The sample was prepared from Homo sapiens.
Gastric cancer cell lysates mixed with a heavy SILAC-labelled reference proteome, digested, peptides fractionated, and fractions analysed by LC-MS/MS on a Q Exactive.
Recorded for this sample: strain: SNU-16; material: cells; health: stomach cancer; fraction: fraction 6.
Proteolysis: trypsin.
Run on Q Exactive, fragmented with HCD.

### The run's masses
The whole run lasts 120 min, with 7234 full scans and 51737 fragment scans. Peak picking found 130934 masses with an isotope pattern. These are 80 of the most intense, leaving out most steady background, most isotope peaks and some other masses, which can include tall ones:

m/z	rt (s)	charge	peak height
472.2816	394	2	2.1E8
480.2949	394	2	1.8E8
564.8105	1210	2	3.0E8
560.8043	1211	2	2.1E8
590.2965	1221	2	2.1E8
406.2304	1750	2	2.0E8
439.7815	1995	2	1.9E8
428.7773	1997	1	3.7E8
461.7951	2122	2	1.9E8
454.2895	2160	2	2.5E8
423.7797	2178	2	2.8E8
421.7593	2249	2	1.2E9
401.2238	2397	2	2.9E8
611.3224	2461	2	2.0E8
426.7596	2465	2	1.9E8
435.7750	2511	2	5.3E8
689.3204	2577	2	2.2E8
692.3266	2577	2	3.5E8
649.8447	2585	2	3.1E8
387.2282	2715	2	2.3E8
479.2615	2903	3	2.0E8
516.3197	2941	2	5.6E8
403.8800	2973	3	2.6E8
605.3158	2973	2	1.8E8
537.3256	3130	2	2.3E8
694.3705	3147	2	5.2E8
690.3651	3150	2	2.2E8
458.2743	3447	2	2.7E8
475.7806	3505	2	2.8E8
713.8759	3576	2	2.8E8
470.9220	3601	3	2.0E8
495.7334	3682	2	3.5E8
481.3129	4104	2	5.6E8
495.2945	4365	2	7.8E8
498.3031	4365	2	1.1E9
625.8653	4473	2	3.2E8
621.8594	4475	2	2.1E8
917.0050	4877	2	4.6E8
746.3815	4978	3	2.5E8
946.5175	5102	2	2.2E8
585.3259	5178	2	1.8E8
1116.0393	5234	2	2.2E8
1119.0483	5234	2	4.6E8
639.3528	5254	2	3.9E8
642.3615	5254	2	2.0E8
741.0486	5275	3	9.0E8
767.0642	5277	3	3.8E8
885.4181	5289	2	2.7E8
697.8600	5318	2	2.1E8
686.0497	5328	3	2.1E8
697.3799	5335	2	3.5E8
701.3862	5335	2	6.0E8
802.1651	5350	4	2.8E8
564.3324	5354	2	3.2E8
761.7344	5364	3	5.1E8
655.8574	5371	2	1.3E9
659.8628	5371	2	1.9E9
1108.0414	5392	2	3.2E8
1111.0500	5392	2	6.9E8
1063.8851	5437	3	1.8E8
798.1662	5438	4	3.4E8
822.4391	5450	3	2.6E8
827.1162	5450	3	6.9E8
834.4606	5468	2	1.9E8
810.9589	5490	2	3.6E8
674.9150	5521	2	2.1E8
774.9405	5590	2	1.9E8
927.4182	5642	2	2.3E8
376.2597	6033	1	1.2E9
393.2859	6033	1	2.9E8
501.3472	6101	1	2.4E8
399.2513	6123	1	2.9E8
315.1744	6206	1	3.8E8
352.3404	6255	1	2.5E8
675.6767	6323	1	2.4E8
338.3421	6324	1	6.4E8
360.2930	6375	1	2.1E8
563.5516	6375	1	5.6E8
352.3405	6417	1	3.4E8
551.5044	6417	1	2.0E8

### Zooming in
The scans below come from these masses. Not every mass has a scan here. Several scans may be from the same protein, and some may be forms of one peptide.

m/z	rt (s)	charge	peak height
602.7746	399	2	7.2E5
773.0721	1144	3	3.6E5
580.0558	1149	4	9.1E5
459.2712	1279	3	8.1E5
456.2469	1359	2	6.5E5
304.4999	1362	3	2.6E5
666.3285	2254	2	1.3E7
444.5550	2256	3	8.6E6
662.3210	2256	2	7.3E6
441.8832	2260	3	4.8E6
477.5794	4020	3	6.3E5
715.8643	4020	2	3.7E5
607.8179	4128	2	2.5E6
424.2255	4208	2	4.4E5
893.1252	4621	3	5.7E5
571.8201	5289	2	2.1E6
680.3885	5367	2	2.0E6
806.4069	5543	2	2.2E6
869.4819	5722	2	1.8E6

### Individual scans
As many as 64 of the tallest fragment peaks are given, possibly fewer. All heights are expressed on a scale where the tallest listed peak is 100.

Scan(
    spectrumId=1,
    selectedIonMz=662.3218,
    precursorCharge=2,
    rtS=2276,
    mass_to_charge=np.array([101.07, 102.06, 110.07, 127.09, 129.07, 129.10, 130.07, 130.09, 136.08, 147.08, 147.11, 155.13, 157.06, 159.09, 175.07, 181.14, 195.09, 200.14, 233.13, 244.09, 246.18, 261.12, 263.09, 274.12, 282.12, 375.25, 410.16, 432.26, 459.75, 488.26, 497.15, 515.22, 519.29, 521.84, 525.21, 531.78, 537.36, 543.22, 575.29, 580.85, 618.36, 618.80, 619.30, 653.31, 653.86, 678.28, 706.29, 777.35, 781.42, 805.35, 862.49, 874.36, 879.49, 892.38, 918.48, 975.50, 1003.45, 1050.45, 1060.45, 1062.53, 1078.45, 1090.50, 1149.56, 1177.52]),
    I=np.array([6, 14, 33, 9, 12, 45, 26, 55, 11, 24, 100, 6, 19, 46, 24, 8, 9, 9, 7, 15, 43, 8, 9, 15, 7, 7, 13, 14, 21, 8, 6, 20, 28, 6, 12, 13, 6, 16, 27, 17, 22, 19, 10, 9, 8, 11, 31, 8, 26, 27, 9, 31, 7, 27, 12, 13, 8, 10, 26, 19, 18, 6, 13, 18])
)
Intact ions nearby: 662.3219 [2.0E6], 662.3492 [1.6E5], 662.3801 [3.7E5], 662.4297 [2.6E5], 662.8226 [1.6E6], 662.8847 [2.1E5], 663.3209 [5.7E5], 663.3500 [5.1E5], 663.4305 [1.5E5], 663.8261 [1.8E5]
Identified fragments: {"147.11": "y1 +K", "246.18": "y2 +V", "432.26": "y3 +W", "519.29": "y4 +S", "618.36": "y5 +V", "781.42": "y6 +Y", "918.48": "y7 +H", "459.75": "y7++", "975.50": "y8 +G", "488.26": "y8++", "1062.53": "y9 +S", "531.78": "y9++", "1149.56": "y10 +S", "575.29": "y10++", "618.80": "y11++ +S", "175.07": "b2 +SS", "543.22": "b6", "706.29": "b7 +Y", "805.35": "b8 +V", "892.38": "b9 +S", "1078.45": "b10 +W", "1177.52": "b11 +V", "129.10": "y1-H2O", "130.09": "y1-NH3", "157.06": "b2-H2O", "244.09": "b3-H2O", "525.21": "b6-H2O", "874.36": "b9-H2O", "1060.45": "b10-H2O", "147.08": "a2", "515.22": "a6", "678.28": "a7", "777.35": "a8", "653.31": "precursor-H2O++", "195.09": "internal GH", "274.12": "internal SW", "282.12": "internal SGH", "110.07": "immonium H", "136.08": "immonium Y", "159.09": "immonium W"}
Possible sequences:
  SSSSGHYVSWVK (prob. 99%)
Source protein: Ubiquitin carboxyl-terminal hydrolase 14 (USP14, P54578)

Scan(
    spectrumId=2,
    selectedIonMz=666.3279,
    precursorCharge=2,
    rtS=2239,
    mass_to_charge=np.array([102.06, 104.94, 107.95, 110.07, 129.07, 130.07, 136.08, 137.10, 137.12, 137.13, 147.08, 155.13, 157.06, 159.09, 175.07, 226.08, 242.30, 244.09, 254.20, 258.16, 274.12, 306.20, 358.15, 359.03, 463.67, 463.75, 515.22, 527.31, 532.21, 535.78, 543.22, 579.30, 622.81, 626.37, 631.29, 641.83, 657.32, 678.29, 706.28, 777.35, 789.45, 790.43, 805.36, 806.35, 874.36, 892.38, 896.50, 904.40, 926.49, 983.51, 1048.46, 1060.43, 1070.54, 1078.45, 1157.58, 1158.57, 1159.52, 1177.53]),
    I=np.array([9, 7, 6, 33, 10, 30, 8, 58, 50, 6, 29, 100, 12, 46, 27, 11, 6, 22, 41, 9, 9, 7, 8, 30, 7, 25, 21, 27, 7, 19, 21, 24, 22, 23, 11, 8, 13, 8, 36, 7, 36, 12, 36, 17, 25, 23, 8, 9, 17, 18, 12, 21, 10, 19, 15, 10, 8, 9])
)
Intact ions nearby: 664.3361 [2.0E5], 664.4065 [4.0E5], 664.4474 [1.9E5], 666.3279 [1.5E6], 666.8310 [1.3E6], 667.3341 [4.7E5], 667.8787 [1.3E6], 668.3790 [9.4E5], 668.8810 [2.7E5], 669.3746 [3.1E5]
Against scan 1, this peptide measures about 8.01 Da heavier. Recurring here: scan 1's b2, b6, b7, b8, b9, b10 and b11. Moved by the same mass: that scan's y1 to 155.13, y2 to 254.20, y4 to 527.31, y5 to 626.37, y6 to 789.45.
Identified fragments: {"155.13": "y1 +K(+8.01)", "254.20": "y2 +V", "527.31": "y4 +SW", "626.37": "y5 +V", "789.45": "y6 +Y", "926.49": "y7 +H", "463.75": "y7++", "983.51": "y8 +G", "1070.54": "y9 +S", "535.78": "y9++", "1157.58": "y10 +S", "579.30": "y10++", "622.81": "y11++ +S", "175.07": "b2 +SS", "543.22": "b6", "706.28": "b7 +Y", "805.36": "b8 +V", "892.38": "b9 +S", "1078.45": "b10 +W", "1177.53": "b11 +V", "137.12": "y1-H2O", "157.06": "b2-H2O", "244.09": "b3-H2O", "874.36": "b9-H2O", "1060.43": "b10-H2O", "1159.52": "b11-H2O", "147.08": "a2", "515.22": "a6", "678.29": "a7", "777.35": "a8", "657.32": "precursor-H2O++", "274.12": "internal SW", "358.15": "internal GHY", "110.07": "immonium H", "136.08": "immonium Y", "159.09": "immonium W"}
Possible sequences:
  SSSSGHYVSWVK(+8.01) (prob. 99%)
Source protein: Ubiquitin carboxyl-terminal hydrolase 14 (USP14, P54578)

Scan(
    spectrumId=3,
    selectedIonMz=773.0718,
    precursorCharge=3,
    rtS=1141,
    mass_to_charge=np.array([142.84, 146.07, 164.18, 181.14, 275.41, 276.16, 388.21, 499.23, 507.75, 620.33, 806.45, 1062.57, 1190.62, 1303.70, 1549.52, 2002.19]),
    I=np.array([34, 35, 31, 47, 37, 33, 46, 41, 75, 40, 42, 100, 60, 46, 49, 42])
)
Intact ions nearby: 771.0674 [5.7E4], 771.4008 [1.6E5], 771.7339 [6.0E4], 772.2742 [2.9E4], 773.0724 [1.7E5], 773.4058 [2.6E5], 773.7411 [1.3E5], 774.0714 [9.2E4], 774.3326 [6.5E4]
Identified fragments: {"181.14": "y1 +R(+6.02)", "806.45": "y6", "1062.57": "y8 +QQ", "1190.62": "y9 +Q", "1303.70": "y10 +I", "388.21": "b3 +LHH", "507.75": "b8++", "499.23": "b4-NH3"}
Possible sequences:
  LHHQNQQQIQQQQQQLQR(+6.02) (prob. 90%)
Source protein: Mediator of RNA polymerase II transcription subunit 15 (MED15, Q96RN5)

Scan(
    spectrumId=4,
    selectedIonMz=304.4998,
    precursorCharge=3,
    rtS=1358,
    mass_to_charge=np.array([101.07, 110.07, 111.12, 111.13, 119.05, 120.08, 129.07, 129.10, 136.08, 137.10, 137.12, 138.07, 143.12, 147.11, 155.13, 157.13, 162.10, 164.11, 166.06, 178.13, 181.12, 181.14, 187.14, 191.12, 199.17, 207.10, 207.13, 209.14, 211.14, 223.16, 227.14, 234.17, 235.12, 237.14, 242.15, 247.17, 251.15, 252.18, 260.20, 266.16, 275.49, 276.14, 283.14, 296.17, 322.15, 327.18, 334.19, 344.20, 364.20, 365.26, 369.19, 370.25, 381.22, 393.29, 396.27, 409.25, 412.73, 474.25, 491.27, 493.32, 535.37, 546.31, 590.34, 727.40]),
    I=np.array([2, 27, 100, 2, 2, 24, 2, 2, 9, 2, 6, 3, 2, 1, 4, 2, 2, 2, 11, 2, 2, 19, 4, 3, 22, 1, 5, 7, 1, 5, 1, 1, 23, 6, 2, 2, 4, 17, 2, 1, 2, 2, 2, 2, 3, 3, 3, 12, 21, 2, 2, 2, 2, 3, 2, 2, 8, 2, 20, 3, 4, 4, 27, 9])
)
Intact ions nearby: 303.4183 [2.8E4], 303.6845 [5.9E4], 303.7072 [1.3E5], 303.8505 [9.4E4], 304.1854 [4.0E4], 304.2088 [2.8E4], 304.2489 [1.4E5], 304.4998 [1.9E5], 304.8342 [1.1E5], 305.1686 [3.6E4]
Identified fragments: {"181.14": "y1 +R(+6.02)", "344.20": "y2 +Y", "491.27": "y3 +F", "590.34": "y4 +V", "727.40": "y5 +H", "364.20": "y5++", "412.73": "y6++ +P", "275.49": "y6+++", "322.15": "b3 +SPH", "164.11": "y1-NH3", "327.18": "y2-NH3", "474.25": "y3-NH3", "334.19": "internal PHV", "110.07": "immonium H", "120.08": "immonium F", "136.08": "immonium Y"}
Possible sequences:
  SPHVFYR(+6.02) (prob. 99%)
Source protein: Ubiquitin carboxyl-terminal hydrolase 9X (USP9X, Q93008)

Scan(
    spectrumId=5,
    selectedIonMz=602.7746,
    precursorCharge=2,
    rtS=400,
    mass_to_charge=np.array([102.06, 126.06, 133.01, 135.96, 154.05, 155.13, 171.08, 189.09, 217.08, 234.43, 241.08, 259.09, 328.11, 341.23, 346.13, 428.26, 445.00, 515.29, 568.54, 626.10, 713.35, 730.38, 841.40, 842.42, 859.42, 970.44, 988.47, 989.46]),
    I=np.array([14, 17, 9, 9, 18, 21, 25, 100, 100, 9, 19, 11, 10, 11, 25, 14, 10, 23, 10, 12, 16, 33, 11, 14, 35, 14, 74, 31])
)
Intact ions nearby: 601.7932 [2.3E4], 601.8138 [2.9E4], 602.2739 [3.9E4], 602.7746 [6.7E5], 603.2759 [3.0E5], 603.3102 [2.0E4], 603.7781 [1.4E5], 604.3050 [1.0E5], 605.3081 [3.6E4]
Identified fragments: {"155.13": "y1 +K(+8.01)", "341.23": "y3 +SV", "428.26": "y4 +S", "515.29": "y5 +S", "730.38": "y7 +QS", "859.42": "y8 +E", "988.47": "y9 +E", "217.08": "b2 +SE", "346.13": "b3 +E", "713.35": "y7-NH3", "328.11": "b3-H2O", "189.09": "a2", "241.08": "internal EE-H2O", "259.09": "internal EE", "102.06": "immonium E"}
Possible sequences:
  SEEEQSSSSVK(+8.01) (prob. 99%)
Source protein: Heterogeneous nuclear ribonucleoproteins C1/C2 (HNRNPC, P07910)

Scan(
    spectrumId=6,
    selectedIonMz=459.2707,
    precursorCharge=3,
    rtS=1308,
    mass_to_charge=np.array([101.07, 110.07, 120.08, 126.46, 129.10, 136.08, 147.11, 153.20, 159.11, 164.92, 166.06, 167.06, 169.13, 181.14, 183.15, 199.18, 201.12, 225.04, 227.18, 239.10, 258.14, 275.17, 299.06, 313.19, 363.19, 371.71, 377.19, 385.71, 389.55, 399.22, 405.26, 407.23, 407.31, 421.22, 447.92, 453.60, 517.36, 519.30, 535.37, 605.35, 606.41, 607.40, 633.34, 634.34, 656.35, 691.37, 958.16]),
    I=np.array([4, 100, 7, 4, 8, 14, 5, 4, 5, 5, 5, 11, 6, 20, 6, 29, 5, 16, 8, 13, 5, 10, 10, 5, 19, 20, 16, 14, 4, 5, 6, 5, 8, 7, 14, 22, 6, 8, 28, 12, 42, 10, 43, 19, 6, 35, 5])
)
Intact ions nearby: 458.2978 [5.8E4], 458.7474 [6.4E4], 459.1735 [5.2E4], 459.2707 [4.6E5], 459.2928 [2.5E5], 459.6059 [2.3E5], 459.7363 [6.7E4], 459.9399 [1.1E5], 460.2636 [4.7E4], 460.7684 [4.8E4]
Identified fragments: {"181.14": "y1 +R(+6.02)", "407.31": "y3 +LL", "535.37": "y4 +Q", "606.41": "y5 +A", "405.26": "b3 +R(+6.02)LE", "519.30": "b4 +N", "633.34": "b5 +N", "385.71": "b6++ +H", "421.22": "b7++ +A", "517.36": "y4-H2O", "377.19": "b6-NH3++", "605.35": "a5", "453.60": "precursor-NH3+++", "199.18": "internal LL-CO", "227.18": "internal LL", "313.19": "internal AQL", "101.07": "immonium Q", "110.07": "immonium H"}
Possible sequences:
  R(+6.02)LENNHAQLLR(+6.02) (prob. 99%)
Source protein: Caveolae-associated protein 2 (CAVIN2, O95810)

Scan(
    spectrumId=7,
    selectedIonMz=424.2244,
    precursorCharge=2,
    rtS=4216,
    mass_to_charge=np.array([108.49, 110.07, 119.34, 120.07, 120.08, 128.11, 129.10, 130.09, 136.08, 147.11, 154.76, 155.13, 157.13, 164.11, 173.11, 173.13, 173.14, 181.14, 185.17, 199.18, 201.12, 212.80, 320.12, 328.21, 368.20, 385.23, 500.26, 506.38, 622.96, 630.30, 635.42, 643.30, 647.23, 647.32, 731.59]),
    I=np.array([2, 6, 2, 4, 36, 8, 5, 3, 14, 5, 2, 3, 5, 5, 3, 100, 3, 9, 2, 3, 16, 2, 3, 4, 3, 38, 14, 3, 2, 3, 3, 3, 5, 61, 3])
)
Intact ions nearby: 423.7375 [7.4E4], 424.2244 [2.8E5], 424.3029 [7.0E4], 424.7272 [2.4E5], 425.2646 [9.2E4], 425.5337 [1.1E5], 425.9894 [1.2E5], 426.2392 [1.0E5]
Identified fragments: {"181.14": "y1 +R(+6.02)", "328.21": "y2 +F", "385.23": "y3 +G", "500.26": "y4 +D", "647.32": "y5 +F", "201.12": "b2 +SI", "164.11": "y1-NH3", "368.20": "y3-NH3", "630.30": "y5-NH3", "173.13": "a2", "320.12": "internal FDG", "120.08": "immonium F"}
Possible sequences:
  SIFDGFR(+6.02) (prob. 99%)
Source protein: UBX domain-containing protein 7 (UBXN7, O94888)

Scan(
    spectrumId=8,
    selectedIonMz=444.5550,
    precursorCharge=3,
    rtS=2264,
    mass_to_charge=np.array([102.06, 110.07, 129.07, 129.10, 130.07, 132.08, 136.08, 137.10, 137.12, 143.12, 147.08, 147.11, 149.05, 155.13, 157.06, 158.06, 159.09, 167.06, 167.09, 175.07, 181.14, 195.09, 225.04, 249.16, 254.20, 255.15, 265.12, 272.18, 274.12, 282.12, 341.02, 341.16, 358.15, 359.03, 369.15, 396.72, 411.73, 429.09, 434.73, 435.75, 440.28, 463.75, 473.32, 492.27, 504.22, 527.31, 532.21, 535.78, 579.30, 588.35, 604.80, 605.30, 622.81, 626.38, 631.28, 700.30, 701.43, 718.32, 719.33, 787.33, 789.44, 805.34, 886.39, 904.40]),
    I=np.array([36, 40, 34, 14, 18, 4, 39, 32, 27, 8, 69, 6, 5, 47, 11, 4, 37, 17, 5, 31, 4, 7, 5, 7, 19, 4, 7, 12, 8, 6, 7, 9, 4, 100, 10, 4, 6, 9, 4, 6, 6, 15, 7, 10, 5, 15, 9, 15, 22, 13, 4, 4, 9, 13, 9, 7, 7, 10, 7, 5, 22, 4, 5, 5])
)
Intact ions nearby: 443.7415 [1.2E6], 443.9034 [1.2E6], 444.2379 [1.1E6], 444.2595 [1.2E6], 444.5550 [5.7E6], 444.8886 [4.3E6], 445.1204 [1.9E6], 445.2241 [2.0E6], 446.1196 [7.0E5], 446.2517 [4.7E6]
The same neutral mass as scan 2, in a different charge state and at about the same time. Recurring here: scan 2's y2, y4, y5, y6, y7++, y9++, y10++ and y11++.
Identified fragments: {"155.13": "y1 +K(+8.01)", "254.20": "y2 +V", "440.28": "y3 +W", "527.31": "y4 +S", "626.38": "y5 +V", "789.44": "y6 +Y", "463.75": "y7++ +H", "492.27": "y8++ +G", "535.78": "y9++ +S", "579.30": "y10++ +S", "622.81": "y11++ +S", "175.07": "b2 +SS", "137.12": "y1-H2O", "255.15": "y4-H2O++", "157.06": "b2-H2O", "147.08": "a2", "167.09": "internal GH-CO", "195.09": "internal GH", "274.12": "internal SW", "282.12": "internal SGH", "358.15": "internal GHY", "369.15": "internal SSGH", "110.07": "immonium H", "136.08": "immonium Y", "159.09": "immonium W"}
Possible sequences:
  SSSSGHYVSWVK(+8.01) (prob. 99%)
Source protein: Ubiquitin carboxyl-terminal hydrolase 14 (USP14, P54578)

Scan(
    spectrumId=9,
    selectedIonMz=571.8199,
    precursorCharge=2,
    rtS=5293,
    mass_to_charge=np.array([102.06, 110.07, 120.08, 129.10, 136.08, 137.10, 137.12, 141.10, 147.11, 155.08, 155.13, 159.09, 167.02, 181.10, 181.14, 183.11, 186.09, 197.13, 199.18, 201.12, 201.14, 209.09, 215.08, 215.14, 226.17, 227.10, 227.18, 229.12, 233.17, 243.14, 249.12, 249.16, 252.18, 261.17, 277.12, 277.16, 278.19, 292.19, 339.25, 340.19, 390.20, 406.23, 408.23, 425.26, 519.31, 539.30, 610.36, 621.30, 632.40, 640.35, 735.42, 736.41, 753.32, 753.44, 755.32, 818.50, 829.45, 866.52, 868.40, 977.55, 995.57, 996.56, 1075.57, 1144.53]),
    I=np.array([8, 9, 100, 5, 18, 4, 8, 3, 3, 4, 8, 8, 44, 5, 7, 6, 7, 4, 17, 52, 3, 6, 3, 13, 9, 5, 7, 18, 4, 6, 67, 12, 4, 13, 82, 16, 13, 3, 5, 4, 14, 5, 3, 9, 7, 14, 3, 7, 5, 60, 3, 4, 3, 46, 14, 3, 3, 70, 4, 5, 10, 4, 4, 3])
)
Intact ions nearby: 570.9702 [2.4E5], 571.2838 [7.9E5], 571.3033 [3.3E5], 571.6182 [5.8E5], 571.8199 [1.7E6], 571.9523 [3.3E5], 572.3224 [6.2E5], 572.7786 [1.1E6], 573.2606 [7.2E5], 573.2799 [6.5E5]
Identified fragments: {"181.14": "y1 +R(+6.02)", "278.19": "y2 +P", "425.26": "y3 +F", "539.30": "y4 +N", "640.35": "y5 +T", "753.44": "y6 +L", "866.52": "y7 +L", "995.57": "y8 +E", "277.12": "b2 +FE", "390.20": "b3 +L", "261.17": "y2-NH3", "408.23": "y3-NH3", "735.42": "y6-H2O", "736.41": "y6-NH3", "977.55": "y8-H2O", "249.12": "a2", "197.13": "internal LT-H2O", "199.18": "internal LL-CO", "215.14": "internal LT", "227.18": "internal LL", "243.14": "internal EL", "102.06": "immonium E", "120.08": "immonium F"}
Possible sequences:
  FELLTNFPR(+6.02) (prob. 99%)
Source protein: UBX domain-containing protein 7 (UBXN7, O94888)

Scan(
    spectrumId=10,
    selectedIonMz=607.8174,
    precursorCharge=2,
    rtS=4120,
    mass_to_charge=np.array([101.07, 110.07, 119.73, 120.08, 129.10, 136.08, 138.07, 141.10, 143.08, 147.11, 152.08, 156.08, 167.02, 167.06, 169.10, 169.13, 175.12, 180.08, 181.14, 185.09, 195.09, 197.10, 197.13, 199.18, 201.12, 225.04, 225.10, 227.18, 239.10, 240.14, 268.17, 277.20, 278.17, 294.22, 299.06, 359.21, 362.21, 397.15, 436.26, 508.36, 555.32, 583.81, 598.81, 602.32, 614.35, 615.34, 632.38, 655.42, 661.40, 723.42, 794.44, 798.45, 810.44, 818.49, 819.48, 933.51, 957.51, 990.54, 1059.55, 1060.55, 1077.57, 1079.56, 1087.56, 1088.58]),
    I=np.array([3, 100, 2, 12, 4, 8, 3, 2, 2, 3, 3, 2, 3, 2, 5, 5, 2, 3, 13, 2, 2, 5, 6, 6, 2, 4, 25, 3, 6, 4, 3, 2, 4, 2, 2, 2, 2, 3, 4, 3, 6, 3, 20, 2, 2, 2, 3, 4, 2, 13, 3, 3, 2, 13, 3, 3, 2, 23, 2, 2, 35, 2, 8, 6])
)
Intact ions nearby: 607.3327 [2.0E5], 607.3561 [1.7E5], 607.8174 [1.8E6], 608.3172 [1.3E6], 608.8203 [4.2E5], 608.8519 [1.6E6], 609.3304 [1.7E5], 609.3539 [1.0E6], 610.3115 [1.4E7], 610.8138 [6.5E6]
Identified fragments: {"181.14": "y1 +R(+6.02)", "294.22": "y2 +L", "508.36": "y4 +TL", "655.42": "y5 +F", "818.49": "y6 +Y", "933.51": "y7 +D", "990.54": "y8 +G", "1077.57": "y9 +S", "225.10": "b2 +HS", "397.15": "b4 +GD", "277.20": "y2-NH3", "1059.55": "y9-H2O", "1060.55": "y9-NH3", "197.10": "a2", "598.81": "precursor-H2O++", "199.18": "internal LL-CO", "227.18": "internal LL", "110.07": "immonium H", "120.08": "immonium F", "136.08": "immonium Y"}
Possible sequences:
  HSGDYFTLLR(+6.02) (prob. 99%)
Source protein: Ubiquitin carboxyl-terminal hydrolase 9X (USP9X, Q93008)

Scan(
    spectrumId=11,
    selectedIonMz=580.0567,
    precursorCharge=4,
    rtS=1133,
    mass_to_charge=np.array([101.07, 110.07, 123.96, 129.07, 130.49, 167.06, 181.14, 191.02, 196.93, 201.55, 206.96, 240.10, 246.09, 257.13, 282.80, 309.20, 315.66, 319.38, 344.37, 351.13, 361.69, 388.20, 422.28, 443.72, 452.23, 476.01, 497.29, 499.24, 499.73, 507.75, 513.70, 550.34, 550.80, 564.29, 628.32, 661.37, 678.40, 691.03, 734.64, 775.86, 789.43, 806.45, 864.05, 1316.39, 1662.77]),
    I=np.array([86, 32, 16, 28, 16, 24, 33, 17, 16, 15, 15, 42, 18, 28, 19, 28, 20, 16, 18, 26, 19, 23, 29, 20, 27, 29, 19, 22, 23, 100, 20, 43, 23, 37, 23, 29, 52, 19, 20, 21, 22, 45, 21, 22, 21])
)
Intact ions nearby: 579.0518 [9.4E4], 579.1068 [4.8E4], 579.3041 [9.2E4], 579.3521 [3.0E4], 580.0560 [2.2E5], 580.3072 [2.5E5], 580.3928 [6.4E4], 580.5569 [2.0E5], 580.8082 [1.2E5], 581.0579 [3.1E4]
Same neutral mass as scan 3, at another charge and at about the same time. Shared peaks include scan 3's b8++, y1 and y6.
Identified fragments: {"181.14": "y1 +R(+6.02)", "309.20": "y2 +Q", "422.28": "y3 +L", "550.34": "y4 +Q", "678.40": "y5 +Q", "806.45": "y6 +Q", "315.66": "b5++", "443.72": "b7++ +QQ", "507.75": "b8++ +Q", "564.29": "b9++ +I", "628.32": "b10++ +Q", "661.37": "y5-NH3", "789.43": "y6-NH3", "499.24": "b4-NH3", "257.13": "internal QQ", "101.07": "immonium Q", "110.07": "immonium H"}
Possible sequences:
  LHHQNQQQIQQQQQQLQR(+6.02) (prob. 99%)
Source protein: Mediator of RNA polymerase II transcription subunit 15 (MED15, Q96RN5)

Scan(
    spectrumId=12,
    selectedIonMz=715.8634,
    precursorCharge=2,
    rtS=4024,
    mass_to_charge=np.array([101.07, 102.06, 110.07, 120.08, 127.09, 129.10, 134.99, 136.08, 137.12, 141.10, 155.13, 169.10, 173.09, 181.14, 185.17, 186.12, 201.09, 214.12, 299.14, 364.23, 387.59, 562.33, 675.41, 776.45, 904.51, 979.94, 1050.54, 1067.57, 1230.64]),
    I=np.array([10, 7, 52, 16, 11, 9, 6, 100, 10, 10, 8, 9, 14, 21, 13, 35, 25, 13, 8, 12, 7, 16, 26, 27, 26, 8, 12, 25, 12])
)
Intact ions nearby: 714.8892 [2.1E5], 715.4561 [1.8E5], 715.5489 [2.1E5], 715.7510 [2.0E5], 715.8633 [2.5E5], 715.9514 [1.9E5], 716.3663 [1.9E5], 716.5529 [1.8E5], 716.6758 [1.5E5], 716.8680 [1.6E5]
Identified fragments: {"181.14": "y1 +R(+6.02)", "562.33": "y4 +HLM", "675.41": "y5 +L", "776.45": "y6 +T", "904.51": "y7 +Q", "1067.57": "y8 +Y", "1230.64": "y9 +Y", "201.09": "b2 +EA", "1050.54": "y8-NH3", "102.06": "a1", "173.09": "a2", "364.23": "internal LHL", "101.07": "immonium Q", "110.07": "immonium H", "136.08": "immonium Y"}
Possible sequences:
  EAYYQTLHLMR(+6.02) (prob. 99%)
Source protein: Serine/threonine-protein kinase RIO3 (RIOK3, O14730)

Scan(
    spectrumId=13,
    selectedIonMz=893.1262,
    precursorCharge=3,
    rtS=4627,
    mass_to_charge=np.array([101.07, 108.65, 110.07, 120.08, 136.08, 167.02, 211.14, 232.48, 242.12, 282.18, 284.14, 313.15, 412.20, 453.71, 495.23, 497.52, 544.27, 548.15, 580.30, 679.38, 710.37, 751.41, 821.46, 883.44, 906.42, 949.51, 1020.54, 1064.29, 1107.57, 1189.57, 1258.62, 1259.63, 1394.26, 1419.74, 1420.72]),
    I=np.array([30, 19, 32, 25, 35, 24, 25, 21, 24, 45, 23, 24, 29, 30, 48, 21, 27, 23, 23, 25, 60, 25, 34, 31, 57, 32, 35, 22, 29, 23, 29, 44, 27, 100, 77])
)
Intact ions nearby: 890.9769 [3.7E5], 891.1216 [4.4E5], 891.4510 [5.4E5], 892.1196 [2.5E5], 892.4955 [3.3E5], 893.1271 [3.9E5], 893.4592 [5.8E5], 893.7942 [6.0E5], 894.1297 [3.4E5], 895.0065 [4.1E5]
Identified fragments: {"679.38": "y5", "821.46": "y7 +AA", "949.51": "y8 +Q", "1020.54": "y9 +A", "1107.57": "y10 +S", "1419.74": "y14", "710.37": "y14++", "495.23": "b6", "906.42": "b9 +PWQ", "453.71": "b9++", "1258.62": "b13", "211.14": "internal PL", "282.18": "internal PLA", "313.15": "internal APSG", "412.20": "internal PWQ", "101.07": "immonium Q", "110.07": "immonium H", "1259.63": "b13 isotope"}
Possible sequences:
  AHSGAAPWQPLAAPSGASAQAAEQLQR(+6.02) (prob. 90%)
Source protein: Interleukin-1 receptor-associated kinase 1 (IRAK1, P51617)

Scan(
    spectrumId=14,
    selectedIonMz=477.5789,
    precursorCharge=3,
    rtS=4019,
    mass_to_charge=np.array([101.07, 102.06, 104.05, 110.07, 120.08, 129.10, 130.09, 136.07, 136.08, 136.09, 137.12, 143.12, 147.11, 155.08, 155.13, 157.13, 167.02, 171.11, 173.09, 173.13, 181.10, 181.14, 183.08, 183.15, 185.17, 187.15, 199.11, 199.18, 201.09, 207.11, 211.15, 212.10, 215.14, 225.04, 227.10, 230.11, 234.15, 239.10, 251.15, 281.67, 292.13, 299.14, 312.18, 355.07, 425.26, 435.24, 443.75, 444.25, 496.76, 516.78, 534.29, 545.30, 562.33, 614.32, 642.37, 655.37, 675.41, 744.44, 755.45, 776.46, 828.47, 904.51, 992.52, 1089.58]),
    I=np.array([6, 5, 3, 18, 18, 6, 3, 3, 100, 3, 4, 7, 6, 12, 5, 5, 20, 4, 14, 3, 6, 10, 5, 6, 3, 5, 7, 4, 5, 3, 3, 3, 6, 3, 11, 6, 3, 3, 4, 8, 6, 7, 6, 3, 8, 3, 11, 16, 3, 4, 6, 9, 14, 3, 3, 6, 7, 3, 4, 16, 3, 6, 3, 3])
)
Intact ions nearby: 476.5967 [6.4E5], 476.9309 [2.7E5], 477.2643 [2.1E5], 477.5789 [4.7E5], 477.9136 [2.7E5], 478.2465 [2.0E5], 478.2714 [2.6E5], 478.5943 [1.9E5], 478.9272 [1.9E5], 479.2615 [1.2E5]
The same neutral mass as scan 12, in a different charge state and at about the same time. Shared peaks include that scan's b2, y1, y4, y5, y6 and y7.
Identified fragments: {"181.14": "y1 +R(+6.02)", "312.18": "y2 +M", "425.26": "y3 +L", "562.33": "y4 +H", "281.67": "y4++", "675.41": "y5 +L", "776.46": "y6 +T", "904.51": "y7 +Q", "534.29": "y8++ +Y", "201.09": "b2 +EA", "545.30": "y4-NH3", "443.75": "y7-H2O++", "444.25": "y7-NH3++", "183.08": "b2-H2O", "102.06": "a1", "173.09": "a2", "187.15": "internal TL-CO", "212.10": "internal QT-H2O", "215.14": "internal TL", "230.11": "internal QT", "251.15": "internal LH", "292.13": "internal YQ", "101.07": "immonium Q", "104.05": "immonium M", "110.07": "immonium H", "136.08": "immonium Y"}
Possible sequences:
  EAYYQTLHLMR(+6.02) (prob. 99%)
Source protein: Serine/threonine-protein kinase RIO3 (RIOK3, O14730)

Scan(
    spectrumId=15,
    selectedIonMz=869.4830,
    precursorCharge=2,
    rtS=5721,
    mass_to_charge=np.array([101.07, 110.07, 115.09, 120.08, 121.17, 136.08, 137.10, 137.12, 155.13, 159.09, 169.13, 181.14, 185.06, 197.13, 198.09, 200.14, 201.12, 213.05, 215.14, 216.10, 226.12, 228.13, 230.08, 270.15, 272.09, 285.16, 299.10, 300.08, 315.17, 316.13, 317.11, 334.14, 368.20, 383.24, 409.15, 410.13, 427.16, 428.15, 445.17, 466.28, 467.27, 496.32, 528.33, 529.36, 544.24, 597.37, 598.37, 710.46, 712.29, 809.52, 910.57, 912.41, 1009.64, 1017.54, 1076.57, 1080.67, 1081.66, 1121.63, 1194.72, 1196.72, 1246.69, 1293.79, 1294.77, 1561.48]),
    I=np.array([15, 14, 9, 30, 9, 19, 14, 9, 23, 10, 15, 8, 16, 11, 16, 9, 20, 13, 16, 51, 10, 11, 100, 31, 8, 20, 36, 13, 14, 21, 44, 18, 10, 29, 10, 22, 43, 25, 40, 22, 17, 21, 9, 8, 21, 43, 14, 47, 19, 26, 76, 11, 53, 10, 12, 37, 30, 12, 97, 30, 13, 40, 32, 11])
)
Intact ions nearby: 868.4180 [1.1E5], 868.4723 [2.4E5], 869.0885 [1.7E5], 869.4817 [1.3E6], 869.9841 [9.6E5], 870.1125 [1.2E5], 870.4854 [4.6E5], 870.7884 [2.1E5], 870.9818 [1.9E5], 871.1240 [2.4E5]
Identified fragments: {"155.13": "y1 +K(+8.01)", "270.15": "y2 +D", "383.24": "y3 +L", "496.32": "y4 +L", "597.37": "y5 +T", "710.46": "y6 +L", "809.52": "y7 +V", "910.57": "y8 +T", "1009.64": "y9 +V", "1080.67": "y10 +A", "1194.72": "y11 +N", "1293.79": "y12 +V", "230.08": "b2 +DN", "317.11": "b3 +S", "445.17": "b4 +Q", "544.24": "b5 +V", "137.12": "y1-H2O", "213.05": "b2-NH3", "299.10": "b3-H2O", "300.08": "b3-NH3", "427.16": "b4-H2O", "428.15": "b4-NH3", "712.29": "b7-NH3", "912.41": "b9-NH3", "197.13": "internal LT-H2O", "198.09": "internal SQ-H2O", "200.14": "internal QV-CO", "201.12": "internal VT", "215.14": "internal LT", "216.10": "internal SQ", "228.13": "internal QV", "285.16": "internal VNA", "315.17": "internal SQV", "101.07": "immonium Q"}
Possible sequences:
  DNSQVNAVTVLTLLDK(+8.01) (prob. 99%)
Source protein: Caveolae-associated protein 2 (CAVIN2, O95810)

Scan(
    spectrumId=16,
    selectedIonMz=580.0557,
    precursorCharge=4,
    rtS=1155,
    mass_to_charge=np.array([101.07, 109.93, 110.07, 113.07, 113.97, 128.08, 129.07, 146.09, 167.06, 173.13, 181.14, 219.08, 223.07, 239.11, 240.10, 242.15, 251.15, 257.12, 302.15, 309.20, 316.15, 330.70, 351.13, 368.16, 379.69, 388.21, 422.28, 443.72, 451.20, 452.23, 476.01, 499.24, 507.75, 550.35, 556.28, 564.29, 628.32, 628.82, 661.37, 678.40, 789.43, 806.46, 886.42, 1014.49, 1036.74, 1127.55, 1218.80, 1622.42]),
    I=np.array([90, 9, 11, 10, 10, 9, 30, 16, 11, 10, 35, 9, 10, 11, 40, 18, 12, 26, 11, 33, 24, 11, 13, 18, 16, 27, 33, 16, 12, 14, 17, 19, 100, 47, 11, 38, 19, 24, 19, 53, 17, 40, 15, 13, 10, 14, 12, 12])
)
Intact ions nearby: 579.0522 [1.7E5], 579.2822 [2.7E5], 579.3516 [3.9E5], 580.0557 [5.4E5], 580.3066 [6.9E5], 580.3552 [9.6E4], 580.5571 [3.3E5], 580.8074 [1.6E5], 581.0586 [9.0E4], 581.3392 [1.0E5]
Same neutral mass as scan 3, in a different charge state and at about the same time. Recurring here: scan 3's b3, b8++, y1 and y6.
Identified fragments: {"181.14": "y1 +R(+6.02)", "309.20": "y2 +Q", "422.28": "y3 +L", "550.35": "y4 +Q", "678.40": "y5 +Q", "806.46": "y6 +Q", "251.15": "b2 +LH", "388.21": "b3 +H", "379.69": "b6++ +QNQ", "886.42": "b7 +Q", "443.72": "b7++", "1014.49": "b8 +Q", "507.75": "b8++", "564.29": "b9++ +I", "628.32": "b10++ +Q", "661.37": "y5-NH3", "789.43": "y6-NH3", "499.24": "b4-NH3", "242.15": "internal QI", "257.12": "internal QQ", "101.07": "immonium Q", "110.07": "immonium H", "628.82": "b10++ isotope"}
Possible sequences:
  LHHQNQQQIQQQQQQLQR(+6.02) (prob. 99%)
Source protein: Mediator of RNA polymerase II transcription subunit 15 (MED15, Q96RN5)

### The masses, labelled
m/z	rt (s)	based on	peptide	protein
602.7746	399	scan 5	SEEEQSSSSVK(+8.01)	HNRNPC
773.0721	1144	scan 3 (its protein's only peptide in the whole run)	LHHQNQQQIQQQQQQLQR(+6.02)	MED15 (rests on one peptide)
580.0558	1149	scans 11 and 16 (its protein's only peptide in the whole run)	LHHQNQQQIQQQQQQLQR(+6.02)	MED15 (rests on one peptide)
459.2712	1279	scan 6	R(+6.02)LENNHAQLLR(+6.02)	CAVIN2
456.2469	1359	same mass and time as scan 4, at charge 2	SPHVFYR(+6.02)	USP9X
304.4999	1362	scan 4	SPHVFYR(+6.02)	USP9X
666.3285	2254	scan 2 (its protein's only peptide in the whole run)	SSSSGHYVSWVK(+8.01)	USP14 (rests on one peptide)
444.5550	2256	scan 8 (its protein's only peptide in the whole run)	SSSSGHYVSWVK(+8.01)	USP14 (rests on one peptide)
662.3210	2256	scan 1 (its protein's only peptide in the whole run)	SSSSGHYVSWVK	USP14 (rests on one peptide)
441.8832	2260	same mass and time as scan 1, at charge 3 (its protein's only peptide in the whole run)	SSSSGHYVSWVK	USP14 (rests on one peptide)
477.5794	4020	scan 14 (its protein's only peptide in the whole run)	EAYYQTLHLMR(+6.02)	RIOK3 (rests on one peptide)
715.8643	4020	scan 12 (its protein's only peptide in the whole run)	EAYYQTLHLMR(+6.02)	RIOK3 (rests on one peptide)
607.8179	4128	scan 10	HSGDYFTLLR(+6.02)	USP9X
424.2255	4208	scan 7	SIFDGFR(+6.02)	UBXN7
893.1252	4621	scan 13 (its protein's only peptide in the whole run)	AHSGAAPWQPLAAPSGASAQAAEQLQR(+6.02)	IRAK1 (rests on one peptide)
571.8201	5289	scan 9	FELLTNFPR(+6.02)	UBXN7
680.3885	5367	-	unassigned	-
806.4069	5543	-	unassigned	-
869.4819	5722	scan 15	DNSQVNAVTVLTLLDK(+8.01)	CAVIN2

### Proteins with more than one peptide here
- Scans 4 and 10: 2 peptides of Ubiquitin carboxyl-terminal hydrolase 9X (USP9X, Q93008). These scans cover residues 593-599 and 1371-1380 of its 2554 residues.
- Scans 6 and 15: 2 peptides of Caveolae-associated protein 2 (CAVIN2, O95810). These scans cover residues 49-64 and 141-151 of its 425 residues.
- Scans 7 and 9: 2 peptides of UBX domain-containing protein 7 (UBXN7, O94888). These scans cover residues 106-112 and 452-460 of its 489 residues.